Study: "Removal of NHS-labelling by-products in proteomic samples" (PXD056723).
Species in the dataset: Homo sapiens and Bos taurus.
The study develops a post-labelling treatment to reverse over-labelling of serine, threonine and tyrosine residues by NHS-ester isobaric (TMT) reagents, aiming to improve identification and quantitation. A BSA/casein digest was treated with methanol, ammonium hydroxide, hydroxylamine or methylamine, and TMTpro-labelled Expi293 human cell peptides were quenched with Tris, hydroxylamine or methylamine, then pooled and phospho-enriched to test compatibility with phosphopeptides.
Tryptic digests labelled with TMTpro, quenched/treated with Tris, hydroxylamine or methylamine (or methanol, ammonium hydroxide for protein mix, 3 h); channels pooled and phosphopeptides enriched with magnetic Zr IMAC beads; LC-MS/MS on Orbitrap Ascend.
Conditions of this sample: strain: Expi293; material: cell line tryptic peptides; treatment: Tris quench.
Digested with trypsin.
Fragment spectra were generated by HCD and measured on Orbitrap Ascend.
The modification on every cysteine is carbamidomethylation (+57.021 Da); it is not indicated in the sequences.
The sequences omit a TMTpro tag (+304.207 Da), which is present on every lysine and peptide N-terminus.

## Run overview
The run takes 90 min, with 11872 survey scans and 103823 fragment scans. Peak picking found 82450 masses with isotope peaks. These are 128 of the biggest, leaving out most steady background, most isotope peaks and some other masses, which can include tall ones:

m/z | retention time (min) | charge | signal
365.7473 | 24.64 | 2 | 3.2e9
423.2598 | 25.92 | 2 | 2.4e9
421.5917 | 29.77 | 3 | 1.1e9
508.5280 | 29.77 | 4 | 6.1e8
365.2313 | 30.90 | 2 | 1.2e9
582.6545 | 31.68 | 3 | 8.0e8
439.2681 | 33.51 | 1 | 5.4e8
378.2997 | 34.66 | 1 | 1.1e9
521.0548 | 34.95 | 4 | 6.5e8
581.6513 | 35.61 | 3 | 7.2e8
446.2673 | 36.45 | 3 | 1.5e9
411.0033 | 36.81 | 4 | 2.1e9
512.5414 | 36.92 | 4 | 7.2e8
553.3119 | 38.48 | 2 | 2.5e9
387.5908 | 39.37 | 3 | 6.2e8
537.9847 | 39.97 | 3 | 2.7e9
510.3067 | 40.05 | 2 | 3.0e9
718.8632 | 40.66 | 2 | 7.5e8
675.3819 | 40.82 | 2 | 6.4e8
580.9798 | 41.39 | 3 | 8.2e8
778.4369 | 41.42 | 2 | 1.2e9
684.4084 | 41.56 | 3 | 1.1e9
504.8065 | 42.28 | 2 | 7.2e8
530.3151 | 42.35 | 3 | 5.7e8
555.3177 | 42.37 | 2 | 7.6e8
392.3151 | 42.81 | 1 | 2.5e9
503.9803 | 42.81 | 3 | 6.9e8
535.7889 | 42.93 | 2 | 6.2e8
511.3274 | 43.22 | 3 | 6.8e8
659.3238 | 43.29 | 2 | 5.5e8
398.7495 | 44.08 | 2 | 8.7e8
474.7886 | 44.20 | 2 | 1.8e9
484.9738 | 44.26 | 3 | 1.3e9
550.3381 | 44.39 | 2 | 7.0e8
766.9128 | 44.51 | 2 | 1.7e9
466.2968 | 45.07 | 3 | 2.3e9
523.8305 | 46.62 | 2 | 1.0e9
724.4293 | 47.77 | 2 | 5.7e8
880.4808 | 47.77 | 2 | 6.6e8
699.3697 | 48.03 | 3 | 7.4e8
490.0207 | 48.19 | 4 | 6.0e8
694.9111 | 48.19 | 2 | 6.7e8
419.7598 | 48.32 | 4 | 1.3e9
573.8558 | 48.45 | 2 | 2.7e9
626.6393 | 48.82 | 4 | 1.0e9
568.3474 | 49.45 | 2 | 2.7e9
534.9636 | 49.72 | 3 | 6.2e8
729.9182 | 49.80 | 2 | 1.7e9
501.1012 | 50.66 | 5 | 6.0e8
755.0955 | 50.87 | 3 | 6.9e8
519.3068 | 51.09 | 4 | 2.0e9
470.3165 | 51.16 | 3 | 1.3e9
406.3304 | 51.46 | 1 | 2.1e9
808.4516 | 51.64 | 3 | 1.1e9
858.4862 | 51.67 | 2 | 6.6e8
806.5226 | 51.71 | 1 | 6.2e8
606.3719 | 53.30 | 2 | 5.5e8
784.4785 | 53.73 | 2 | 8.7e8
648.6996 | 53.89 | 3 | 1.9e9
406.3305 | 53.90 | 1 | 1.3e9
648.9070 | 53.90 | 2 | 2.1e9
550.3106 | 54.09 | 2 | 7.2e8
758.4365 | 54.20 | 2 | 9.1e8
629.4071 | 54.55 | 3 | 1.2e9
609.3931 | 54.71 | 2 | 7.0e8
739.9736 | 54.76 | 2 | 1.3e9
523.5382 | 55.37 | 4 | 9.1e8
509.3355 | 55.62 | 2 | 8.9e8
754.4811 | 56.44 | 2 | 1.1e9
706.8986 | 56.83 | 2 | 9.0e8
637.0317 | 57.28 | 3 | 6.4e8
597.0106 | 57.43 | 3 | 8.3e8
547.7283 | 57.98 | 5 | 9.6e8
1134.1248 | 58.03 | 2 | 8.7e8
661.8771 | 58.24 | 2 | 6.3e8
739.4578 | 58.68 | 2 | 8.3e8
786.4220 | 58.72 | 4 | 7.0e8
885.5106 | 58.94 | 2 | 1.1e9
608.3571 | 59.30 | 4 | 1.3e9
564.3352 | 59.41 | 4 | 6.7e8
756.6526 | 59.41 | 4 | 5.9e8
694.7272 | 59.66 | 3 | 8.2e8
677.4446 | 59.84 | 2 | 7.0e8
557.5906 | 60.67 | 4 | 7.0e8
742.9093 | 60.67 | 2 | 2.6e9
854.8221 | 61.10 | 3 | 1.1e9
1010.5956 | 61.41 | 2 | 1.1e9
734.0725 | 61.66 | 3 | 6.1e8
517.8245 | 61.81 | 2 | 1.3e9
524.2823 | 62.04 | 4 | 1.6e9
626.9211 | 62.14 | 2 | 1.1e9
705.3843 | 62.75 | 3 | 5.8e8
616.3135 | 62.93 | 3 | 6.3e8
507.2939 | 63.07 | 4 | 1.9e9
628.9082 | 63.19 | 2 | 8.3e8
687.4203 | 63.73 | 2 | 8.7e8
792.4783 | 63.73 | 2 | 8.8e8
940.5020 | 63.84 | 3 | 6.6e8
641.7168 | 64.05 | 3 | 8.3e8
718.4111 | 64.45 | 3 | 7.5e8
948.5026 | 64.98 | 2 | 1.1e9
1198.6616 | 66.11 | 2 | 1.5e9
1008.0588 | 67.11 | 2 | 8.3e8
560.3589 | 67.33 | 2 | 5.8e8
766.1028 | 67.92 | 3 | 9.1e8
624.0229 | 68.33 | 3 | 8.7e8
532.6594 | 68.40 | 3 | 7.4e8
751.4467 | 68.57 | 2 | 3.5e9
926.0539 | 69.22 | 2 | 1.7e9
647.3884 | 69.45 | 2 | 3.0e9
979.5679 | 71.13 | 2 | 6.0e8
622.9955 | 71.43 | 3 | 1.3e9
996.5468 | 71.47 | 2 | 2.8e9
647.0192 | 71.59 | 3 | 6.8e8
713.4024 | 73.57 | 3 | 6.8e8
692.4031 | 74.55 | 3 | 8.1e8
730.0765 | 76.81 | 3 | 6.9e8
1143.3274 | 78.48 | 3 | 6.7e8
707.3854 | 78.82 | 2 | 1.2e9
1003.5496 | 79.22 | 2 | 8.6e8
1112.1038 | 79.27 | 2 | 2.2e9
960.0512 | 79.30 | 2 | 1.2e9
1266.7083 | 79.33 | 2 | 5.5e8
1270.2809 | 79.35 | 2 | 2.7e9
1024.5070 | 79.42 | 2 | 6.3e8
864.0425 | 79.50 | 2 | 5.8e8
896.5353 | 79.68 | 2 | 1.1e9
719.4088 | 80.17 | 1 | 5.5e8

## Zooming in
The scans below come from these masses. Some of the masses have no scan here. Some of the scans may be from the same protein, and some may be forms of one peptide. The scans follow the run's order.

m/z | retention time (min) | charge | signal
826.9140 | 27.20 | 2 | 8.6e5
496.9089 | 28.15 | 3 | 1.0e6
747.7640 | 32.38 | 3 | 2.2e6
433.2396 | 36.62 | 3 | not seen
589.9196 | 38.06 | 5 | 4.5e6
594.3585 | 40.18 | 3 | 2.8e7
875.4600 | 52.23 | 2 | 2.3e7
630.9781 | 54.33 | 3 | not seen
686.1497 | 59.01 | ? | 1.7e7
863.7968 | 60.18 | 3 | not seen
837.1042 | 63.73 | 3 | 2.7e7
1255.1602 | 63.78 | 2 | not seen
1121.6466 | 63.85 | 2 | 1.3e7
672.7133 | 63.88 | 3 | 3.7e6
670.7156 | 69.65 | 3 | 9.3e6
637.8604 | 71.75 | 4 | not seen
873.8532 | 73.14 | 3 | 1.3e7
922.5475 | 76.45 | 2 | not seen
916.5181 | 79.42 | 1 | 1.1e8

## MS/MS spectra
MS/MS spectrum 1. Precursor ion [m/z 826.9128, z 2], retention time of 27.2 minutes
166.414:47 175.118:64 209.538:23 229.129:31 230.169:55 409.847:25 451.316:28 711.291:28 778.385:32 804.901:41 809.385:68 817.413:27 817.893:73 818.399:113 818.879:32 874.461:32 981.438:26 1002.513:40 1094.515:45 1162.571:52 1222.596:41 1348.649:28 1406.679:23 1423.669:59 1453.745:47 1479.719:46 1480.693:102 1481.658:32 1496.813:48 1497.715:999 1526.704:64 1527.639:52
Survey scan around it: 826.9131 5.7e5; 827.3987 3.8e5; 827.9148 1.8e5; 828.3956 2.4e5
Peak labels:
175.118 → y1+ +R
874.461 → y8+
1002.513 → y9+ +Q
1162.571 → y10+ +C
981.438 → b6+
1222.596 → b8+ +IQ
229.129 → y2-NH3+
818.399 → precursor-NH3++
Proposed peptides:
  GECQTTIQGQAR [90%]
From: Bromodomain adjacent to zinc finger domain protein 2A (BAZ2A, Q9UIF9)

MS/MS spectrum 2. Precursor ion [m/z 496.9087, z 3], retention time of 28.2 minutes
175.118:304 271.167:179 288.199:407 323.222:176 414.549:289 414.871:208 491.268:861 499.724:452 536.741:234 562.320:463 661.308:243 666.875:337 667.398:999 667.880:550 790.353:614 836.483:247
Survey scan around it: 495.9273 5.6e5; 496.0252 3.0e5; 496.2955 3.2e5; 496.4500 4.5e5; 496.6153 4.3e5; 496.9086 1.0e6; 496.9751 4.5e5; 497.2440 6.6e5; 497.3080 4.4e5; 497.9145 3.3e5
Peak labels:
175.118 → y1+ +R
288.199 → y2+ +L
661.308 → y5+ +EDE
790.353 → y6+ +E
499.724 → y8++ +AH
491.268 → b2+ +AD
562.320 → b3+ +A
536.741 → b7++
Proposed peptides:
  ADAHEEDELR [99%]
From: Coiled-coil domain-containing protein 93 (CCDC93, Q567U6)

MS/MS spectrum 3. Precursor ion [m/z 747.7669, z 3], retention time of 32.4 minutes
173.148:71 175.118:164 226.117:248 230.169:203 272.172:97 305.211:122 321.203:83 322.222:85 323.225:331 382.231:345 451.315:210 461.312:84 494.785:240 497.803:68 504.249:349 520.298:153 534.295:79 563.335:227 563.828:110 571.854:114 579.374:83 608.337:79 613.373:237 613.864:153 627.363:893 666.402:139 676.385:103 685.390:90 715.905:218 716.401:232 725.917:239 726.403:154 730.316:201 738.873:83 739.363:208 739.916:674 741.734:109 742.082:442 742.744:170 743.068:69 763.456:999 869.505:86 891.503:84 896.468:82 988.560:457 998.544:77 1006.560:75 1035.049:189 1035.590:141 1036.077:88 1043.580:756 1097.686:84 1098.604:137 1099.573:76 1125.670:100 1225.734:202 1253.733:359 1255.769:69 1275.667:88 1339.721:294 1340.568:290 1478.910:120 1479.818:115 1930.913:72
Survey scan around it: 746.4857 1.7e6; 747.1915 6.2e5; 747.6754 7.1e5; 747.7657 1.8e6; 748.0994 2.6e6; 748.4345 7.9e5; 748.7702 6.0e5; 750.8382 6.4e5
Peak labels:
451.315 → y1+ +K
579.374 → y2+ +Q
666.402 → y3+ +S
763.456 → y4+ +P
382.231 → y4++
891.503 → y5+ +Q
988.560 → y6+ +P
494.785 → y6++
461.312 → b1+ +R
1125.670 → b7+
563.335 → b7++
1253.733 → b8+ +Q
627.363 → b8++
739.916 → b10++ +PQ
1098.604 → y7-H2O+
742.082 → precursor-NH3+++
226.117 → internal QP
305.211 → intact tag
Proposed peptides:
  RPLPTQQQPQPSQK [99%]
From: CXXC-type zinc finger protein 1 (CXXC1, Q9P0U4)

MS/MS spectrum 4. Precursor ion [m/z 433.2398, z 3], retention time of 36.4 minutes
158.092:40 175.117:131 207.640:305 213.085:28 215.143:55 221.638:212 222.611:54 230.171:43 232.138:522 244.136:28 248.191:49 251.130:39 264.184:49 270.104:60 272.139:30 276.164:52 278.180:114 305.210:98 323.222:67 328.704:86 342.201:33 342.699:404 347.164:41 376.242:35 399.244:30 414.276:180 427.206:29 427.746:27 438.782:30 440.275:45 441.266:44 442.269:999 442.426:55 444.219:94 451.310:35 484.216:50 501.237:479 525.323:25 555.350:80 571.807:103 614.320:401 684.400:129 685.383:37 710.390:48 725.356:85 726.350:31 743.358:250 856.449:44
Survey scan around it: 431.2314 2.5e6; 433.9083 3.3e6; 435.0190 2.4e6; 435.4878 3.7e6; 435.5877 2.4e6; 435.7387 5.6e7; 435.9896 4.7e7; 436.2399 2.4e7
Peak labels:
175.117 → y1+ +R
232.138 → y2+ +G
347.164 → y3+ +D
444.219 → y4+ +P
222.611 → y4++
501.237 → y5+ +G
614.320 → y6+ +I
743.358 → y7+ +E
856.449 → y8+ +I
442.269 → b1+ +H
221.638 → b1++
555.350 → b2+ +I
278.180 → b2++
684.400 → b3+ +E
342.699 → b3++
399.244 → b4++ +I
158.092 → y1-NH3+
484.216 → y5-NH3+
725.356 → y7-H2O+
414.276 → a1+
213.085 → internal PD
270.104 → internal GPD
305.210 → intact tag
Proposed peptides:
  HIEIGPDGR [99%]
From: Heterogeneous nuclear ribonucleoprotein F (HNRNPF, P52597) (or a close relative)

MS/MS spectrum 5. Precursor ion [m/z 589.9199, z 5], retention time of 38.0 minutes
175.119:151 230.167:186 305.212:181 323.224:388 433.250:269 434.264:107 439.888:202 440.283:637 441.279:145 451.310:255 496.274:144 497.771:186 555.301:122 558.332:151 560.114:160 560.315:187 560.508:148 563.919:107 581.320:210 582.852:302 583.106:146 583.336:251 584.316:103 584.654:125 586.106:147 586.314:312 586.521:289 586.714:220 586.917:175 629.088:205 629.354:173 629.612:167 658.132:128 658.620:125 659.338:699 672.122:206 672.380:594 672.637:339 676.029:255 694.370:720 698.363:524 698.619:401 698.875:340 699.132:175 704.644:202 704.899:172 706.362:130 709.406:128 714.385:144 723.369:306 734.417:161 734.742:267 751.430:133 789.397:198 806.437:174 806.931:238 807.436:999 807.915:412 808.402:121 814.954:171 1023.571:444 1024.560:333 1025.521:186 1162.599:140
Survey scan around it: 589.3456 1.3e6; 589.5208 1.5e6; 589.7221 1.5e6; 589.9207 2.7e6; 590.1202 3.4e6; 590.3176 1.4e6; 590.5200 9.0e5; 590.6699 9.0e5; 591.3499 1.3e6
Peak labels: nothing assigned
Proposed peptides: none found

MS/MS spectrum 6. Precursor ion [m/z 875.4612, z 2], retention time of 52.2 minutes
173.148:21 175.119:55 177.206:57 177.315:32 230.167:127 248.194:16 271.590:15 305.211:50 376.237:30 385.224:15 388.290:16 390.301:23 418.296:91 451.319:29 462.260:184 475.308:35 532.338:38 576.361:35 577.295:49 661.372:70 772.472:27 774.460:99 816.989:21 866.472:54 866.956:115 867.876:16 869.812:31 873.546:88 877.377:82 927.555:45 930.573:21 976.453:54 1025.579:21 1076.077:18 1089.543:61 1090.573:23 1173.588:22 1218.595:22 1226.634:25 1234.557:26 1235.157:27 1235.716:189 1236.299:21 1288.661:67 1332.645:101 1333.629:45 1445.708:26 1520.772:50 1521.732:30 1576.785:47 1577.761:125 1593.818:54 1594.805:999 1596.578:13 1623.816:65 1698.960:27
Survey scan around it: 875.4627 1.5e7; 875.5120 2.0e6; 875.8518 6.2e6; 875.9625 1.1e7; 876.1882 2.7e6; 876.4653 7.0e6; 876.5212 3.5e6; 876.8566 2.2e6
Peak labels:
175.119 → y1+ +R
462.260 → y4+ +TVS
577.295 → y5+ +D
976.453 → y9+
1089.543 → y10+ +I
1218.595 → y11+ +E
1332.645 → y12+ +N
418.296 → b1+ +L
532.338 → b2+ +N
661.372 → b3+ +E
774.460 → b4+ +I
873.546 → b5+ +V
930.573 → b6+ +G
1288.661 → b9+ +NED
390.301 → a1+
866.472 → precursor-H2O++
866.956 → precursor-NH3++
305.211 → intact tag
Proposed peptides:
  LNEIVGNEDTVSR [99%]
From: Replication factor C subunit 2 (RFC2, P35250)

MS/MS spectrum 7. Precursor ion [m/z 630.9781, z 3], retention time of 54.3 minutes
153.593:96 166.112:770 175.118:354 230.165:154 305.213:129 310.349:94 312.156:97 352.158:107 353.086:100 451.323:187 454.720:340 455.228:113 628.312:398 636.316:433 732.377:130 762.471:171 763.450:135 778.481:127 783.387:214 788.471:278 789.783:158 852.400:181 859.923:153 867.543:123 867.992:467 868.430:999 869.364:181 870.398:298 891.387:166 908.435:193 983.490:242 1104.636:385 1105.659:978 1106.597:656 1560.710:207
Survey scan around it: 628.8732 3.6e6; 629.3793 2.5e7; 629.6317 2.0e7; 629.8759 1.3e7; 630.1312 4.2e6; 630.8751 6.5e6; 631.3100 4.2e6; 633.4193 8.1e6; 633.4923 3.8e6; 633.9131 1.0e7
Peak labels:
175.118 → y1+ +R
166.112 → y2++ +R
908.435 → y7+
454.720 → y7++
628.312 → y10++ +FSL
636.316 → b3+ +SED
783.387 → b4+ +F
983.490 → b6+ +SL
1560.710 → b11+
852.400 → b5-H2O+
305.213 → intact tag
Proposed peptides:
  SEDFSLPAYMDRR [90%]
From: Cytochrome c oxidase subunit 4 isoform 1, mitochondrial (COX4I1, P13073)

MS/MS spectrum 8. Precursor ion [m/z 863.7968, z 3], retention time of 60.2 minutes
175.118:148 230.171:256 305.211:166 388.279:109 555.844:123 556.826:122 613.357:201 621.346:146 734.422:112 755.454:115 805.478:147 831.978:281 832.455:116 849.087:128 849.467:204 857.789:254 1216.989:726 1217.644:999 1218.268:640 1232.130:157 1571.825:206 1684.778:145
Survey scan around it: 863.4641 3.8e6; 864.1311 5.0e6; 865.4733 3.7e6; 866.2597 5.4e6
Peak labels:
175.118 → y1+ +R
555.844 → y6++
613.357 → y7++ +D
621.346 → b3+ +TNT
734.422 → b4+ +L
805.478 → b5+ +A
857.789 → precursor-NH3+++
Proposed peptides:
  TNTLAVTGGEDDKAFVWR picked at isotope +1 [90%]
From: Angio-associated migratory cell protein (AAMP, Q13685)

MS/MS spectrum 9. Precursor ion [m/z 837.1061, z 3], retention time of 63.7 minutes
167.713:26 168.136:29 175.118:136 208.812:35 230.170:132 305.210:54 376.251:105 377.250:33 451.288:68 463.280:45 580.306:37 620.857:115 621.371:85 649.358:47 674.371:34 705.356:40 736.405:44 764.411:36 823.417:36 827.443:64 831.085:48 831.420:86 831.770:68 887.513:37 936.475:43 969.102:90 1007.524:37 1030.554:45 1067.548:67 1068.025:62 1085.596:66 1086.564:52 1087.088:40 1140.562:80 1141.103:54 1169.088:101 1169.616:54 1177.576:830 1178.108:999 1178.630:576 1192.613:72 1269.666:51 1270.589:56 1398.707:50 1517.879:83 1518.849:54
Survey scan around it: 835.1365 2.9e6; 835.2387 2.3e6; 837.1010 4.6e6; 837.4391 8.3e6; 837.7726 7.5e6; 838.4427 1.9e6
Peak labels:
175.118 → y1+ +R
580.306 → y4+ +ELY
620.857 → y7++ +EKV
1067.548 → y15++
376.251 → b1+ +A
463.280 → b2+ +S
649.358 → b3+ +W
736.405 → b4+ +S
823.417 → b5+ +S
1086.564 → b14++
621.371 → a3+
831.420 → precursor-NH3+++
305.210 → intact tag
Proposed peptides:
  ASWSSLSMDEKVELYR [99%]
From: Cytochrome c oxidase subunit 4 isoform 1, mitochondrial (COX4I1, P13073)

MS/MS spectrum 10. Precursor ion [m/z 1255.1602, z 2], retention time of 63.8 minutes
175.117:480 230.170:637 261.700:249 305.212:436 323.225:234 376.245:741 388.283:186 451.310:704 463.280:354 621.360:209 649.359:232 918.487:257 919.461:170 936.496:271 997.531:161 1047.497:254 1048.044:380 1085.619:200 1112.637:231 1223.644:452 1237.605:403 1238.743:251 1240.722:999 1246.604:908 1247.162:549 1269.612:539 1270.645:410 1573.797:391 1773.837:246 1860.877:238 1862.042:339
Same neutral mass as scan 9, at another charge and at about the same time. The peaks in common include scan 9's b1+, b2+, b3+ and y1+.
Peak labels:
175.117 → y1+ +R
1240.722 → y7+
1573.797 → y10+ +SMD
376.245 → b1+ +A
463.280 → b2+ +S
649.359 → b3+ +W
936.496 → b6+ +SSL
1269.612 → b9+ +SMD
918.487 → b6-H2O+
621.360 → a3+
305.212 → intact tag
Proposed peptides:
  ASWSSLSMDEKVELYR [90%]
From: Cytochrome c oxidase subunit 4 isoform 1, mitochondrial (COX4I1, P13073)

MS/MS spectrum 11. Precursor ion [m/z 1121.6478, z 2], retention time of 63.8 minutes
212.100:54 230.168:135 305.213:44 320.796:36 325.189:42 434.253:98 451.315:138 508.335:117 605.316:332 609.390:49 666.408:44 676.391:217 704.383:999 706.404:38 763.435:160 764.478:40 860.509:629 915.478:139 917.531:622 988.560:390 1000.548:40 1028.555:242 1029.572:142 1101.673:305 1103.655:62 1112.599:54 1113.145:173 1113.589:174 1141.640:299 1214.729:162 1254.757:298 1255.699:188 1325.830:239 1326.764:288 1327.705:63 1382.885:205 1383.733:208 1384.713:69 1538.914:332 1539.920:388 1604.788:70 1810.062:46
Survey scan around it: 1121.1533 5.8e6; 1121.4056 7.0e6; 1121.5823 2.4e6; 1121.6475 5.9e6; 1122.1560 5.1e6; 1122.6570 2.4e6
Peak labels:
451.315 → y1+ +K
508.335 → y2+ +G
609.390 → y3+ +T
666.408 → y4+ +G
860.509 → y6+ +PP
917.531 → y7+ +G
988.560 → y8+ +A
1214.729 → y10+ +II
1538.914 → y13+ +PNI
434.253 → b1+ +E
605.316 → b3+ +GN
704.383 → b4+ +V
915.478 → b6+ +PN
1028.555 → b7+ +I
1141.640 → b8+ +I
676.391 → a4+
1113.145 → precursor-NH3++
212.100 → internal PN
305.213 → intact tag
1539.920 → y13+ 13C
Proposed peptides:
  EGNVPNIIIAGPPGTGK [99%]
From: Replication factor C subunit 2 (RFC2, P35250)

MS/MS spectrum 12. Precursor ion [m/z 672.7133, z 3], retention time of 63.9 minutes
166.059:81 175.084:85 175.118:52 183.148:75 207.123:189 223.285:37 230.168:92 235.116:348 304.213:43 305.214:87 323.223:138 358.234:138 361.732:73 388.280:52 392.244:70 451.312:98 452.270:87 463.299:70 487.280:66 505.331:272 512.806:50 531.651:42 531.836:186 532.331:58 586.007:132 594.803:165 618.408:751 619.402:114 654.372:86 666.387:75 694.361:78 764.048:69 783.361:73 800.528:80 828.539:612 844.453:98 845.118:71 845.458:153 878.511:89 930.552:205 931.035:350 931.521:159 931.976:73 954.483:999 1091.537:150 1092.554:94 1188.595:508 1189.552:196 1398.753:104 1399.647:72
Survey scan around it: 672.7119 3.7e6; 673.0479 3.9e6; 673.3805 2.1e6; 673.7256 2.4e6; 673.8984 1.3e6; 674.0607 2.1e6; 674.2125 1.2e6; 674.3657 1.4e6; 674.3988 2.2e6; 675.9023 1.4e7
Peak labels:
954.483 → y8+
1091.537 → y9+ +H
1188.595 → y10+ +P
594.803 → y10++
1398.753 → y12+ +PL
392.244 → b1+ +S
505.331 → b2+ +I
618.408 → b3+ +I
828.539 → b5+ +PL
531.836 → b7++ +PH
878.511 → b13++
207.123 → internal PH-CO
235.116 → internal PH
305.214 → intact tag
Proposed peptides:
  SIIPLPHPVRPEDIE [99%]
From: N-alpha-acetyltransferase 20 (NAA20, P61599)

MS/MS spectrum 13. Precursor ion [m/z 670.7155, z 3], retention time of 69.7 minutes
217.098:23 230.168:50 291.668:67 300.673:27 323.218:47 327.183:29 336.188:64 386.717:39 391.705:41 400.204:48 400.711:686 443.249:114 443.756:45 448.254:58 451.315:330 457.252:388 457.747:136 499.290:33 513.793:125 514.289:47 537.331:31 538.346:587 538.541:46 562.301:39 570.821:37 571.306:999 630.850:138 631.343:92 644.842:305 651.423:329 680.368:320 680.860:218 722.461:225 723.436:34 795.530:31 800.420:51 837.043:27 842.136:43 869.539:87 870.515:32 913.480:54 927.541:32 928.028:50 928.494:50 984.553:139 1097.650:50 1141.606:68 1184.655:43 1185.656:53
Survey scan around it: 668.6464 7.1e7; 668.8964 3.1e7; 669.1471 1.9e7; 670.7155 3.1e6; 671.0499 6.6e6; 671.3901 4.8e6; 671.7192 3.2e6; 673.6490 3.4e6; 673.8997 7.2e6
Peak labels:
451.315 → y1+ +K
538.346 → y2+ +S
651.423 → y3+ +L
722.461 → y4+ +A
869.539 → y5+ +F
984.553 → y6+ +D
1097.650 → y7+ +L
499.290 → b2+ +GH
300.673 → b3++ +T
336.188 → b4++ +A
800.420 → b5+ +E
400.711 → b5++
913.480 → b6+ +I
457.252 → b6++
513.793 → b7++ +L
1141.606 → b8+ +D
571.306 → b8++
644.842 → b9++ +F
680.368 → b10++ +A
291.668 → b3-H2O++
327.183 → b4-H2O++
391.705 → b5-H2O++
448.254 → b6-H2O++
562.301 → b8-H2O++
Proposed peptides:
  GHTAEILDFALSK [99%]
From: Angio-associated migratory cell protein (AAMP, Q13685)

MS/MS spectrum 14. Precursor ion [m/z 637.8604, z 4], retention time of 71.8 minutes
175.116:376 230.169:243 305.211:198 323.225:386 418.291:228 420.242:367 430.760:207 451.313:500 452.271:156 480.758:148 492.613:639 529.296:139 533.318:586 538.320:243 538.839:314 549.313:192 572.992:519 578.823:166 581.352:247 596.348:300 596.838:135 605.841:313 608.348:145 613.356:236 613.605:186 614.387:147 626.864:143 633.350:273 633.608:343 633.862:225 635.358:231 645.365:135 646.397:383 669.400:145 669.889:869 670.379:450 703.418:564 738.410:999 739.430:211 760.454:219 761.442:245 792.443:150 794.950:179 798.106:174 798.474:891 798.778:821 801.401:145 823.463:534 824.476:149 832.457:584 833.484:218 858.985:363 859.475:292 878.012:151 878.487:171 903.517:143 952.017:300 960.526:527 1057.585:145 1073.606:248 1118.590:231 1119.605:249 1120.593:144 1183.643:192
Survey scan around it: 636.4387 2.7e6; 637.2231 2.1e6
Peak labels:
175.116 → y1+ +R
538.839 → y6++
596.348 → y7++ +D
669.889 → y8++ +F
738.410 → y9++ +H
492.613 → y9+++
794.950 → y10++ +L
823.463 → y11++ +G
549.313 → y11+++
858.985 → y12++ +A
572.992 → y12+++
952.017 → y14++ +GE
420.242 → b1+ +D
533.318 → b2+ +I
646.397 → b3+ +L
703.418 → b4+ +G
832.457 → b5+ +E
903.517 → b6+ +A
960.526 → b7+ +G
1073.606 → b8+ +L
605.841 → b9++ +H
801.401 → b12++ +FDE
596.838 → b9-H2O++
670.379 → b10-H2O++
633.350 → precursor-H2O++++
633.608 → precursor-NH3++++
305.211 → intact tag
633.862 → precursor-NH3++++ 13C
Proposed peptides:
  DILGEAGLHFDELNKLR [99%]
From: Intraflagellar transport protein 20 homolog (IFT20, Q8IY31)

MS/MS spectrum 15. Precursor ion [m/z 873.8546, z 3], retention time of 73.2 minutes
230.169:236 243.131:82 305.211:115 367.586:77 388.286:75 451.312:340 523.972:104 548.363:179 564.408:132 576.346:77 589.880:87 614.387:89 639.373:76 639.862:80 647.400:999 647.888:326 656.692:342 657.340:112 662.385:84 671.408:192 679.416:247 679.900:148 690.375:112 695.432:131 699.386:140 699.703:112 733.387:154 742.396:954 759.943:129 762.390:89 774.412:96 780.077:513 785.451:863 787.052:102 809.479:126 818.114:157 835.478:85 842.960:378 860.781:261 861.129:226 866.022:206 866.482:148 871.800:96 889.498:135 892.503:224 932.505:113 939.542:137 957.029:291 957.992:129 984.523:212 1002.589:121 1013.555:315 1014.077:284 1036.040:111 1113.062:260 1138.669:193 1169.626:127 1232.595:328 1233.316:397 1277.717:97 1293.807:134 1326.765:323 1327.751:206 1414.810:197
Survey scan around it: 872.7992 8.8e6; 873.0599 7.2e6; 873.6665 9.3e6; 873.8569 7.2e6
Peak labels:
451.312 → y1+ +K
614.387 → y2+ +Y
671.408 → y3+ +G
889.498 → y5+ +FA
1002.589 → y6+ +L
1326.765 → y9+ +PQV
589.880 → b5++
1293.807 → b6+ +D
647.400 → b6++
759.943 → b8++ +PQ
809.479 → b9++ +V
866.022 → b10++ +L
305.211 → intact tag
Proposed peptides:
  SQLLKDPQVLFAGYK [99%]
From: DNA-directed RNA polymerase II subunit RPB11-b2 (POLR2J3, Q9H1A7) (or a close relative)

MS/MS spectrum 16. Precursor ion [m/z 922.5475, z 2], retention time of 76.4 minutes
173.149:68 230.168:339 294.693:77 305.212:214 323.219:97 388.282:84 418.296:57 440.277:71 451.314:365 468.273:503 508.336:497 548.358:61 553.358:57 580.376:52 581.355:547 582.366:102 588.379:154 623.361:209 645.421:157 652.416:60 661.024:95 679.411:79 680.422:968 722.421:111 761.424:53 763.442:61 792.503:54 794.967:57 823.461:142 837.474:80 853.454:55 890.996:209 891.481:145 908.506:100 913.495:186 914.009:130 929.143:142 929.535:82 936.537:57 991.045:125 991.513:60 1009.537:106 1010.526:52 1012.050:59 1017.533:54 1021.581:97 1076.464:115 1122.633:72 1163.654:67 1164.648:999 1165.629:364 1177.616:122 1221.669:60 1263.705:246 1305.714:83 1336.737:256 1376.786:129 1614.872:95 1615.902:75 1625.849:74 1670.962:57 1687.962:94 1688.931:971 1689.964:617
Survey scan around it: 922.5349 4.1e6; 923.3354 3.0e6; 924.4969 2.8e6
Peak labels:
451.314 → y1+ +K
508.336 → y2+ +G
623.361 → y3+ +D
722.421 → y4+ +V
1164.648 → y8+
1263.705 → y9+ +V
1376.786 → y10+ +I
468.273 → b1+ +Y
581.355 → b2+ +I
680.422 → b3+ +V
908.506 → b5+ +PM
1122.633 → b7+ +LT
1336.737 → b9+ +VD
440.277 → a1+
553.358 → a2+
305.212 → intact tag
Proposed peptides:
  YIVPMLTVDGK [90%]
From: Aldo-keto reductase family 1 member A1 (AKR1A1, P14550)

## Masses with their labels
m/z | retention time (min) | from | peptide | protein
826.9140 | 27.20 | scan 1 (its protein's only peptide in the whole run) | GECQTTIQGQAR | BAZ2A (rests on one peptide)
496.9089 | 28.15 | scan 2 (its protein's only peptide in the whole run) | ADAHEEDELR | CCDC93 (rests on one peptide)
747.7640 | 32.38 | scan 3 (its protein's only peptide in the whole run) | RPLPTQQQPQPSQK | CXXC1 (rests on one peptide)
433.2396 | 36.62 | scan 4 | HIEIGPDGR | HNRNPF (or a close relative)
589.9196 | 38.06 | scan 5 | no label | -
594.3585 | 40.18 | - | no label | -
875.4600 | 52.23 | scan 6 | LNEIVGNEDTVSR | RFC2
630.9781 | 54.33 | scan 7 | SEDFSLPAYMDRR | COX4I1
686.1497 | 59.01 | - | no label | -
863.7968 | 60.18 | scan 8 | TNTLAVTGGEDDKAFVWR picked at isotope +1 | AAMP
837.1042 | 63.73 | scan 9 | ASWSSLSMDEKVELYR | COX4I1
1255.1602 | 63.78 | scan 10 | ASWSSLSMDEKVELYR | COX4I1
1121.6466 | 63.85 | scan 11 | EGNVPNIIIAGPPGTGK | RFC2
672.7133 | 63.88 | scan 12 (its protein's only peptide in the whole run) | SIIPLPHPVRPEDIE | NAA20 (rests on one peptide)
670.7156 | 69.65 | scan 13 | GHTAEILDFALSK | AAMP
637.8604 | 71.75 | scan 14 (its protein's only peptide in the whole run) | DILGEAGLHFDELNKLR | IFT20 (rests on one peptide)
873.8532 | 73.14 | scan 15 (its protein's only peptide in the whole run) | SQLLKDPQVLFAGYK | POLR2J3 (or a close relative) (rests on one peptide)
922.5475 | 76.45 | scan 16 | YIVPMLTVDGK | AKR1A1
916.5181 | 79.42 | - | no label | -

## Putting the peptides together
- Scans 6 and 11: 2 peptides of Replication factor C subunit 2 (RFC2, P35250). These scans cover residues 47-59 and 66-82 of its 354 residues.
- Scans 7, 9 and 10: 2 peptides of Cytochrome c oxidase subunit 4 isoform 1, mitochondrial (COX4I1, P13073). These scans cover residues 30-42 and 68-83 of its 169 residues.
- Scans 8 and 13: 2 peptides of Angio-associated migratory cell protein (AAMP, Q13685). These scans cover residues 103-120 and 398-410 of its 434 residues.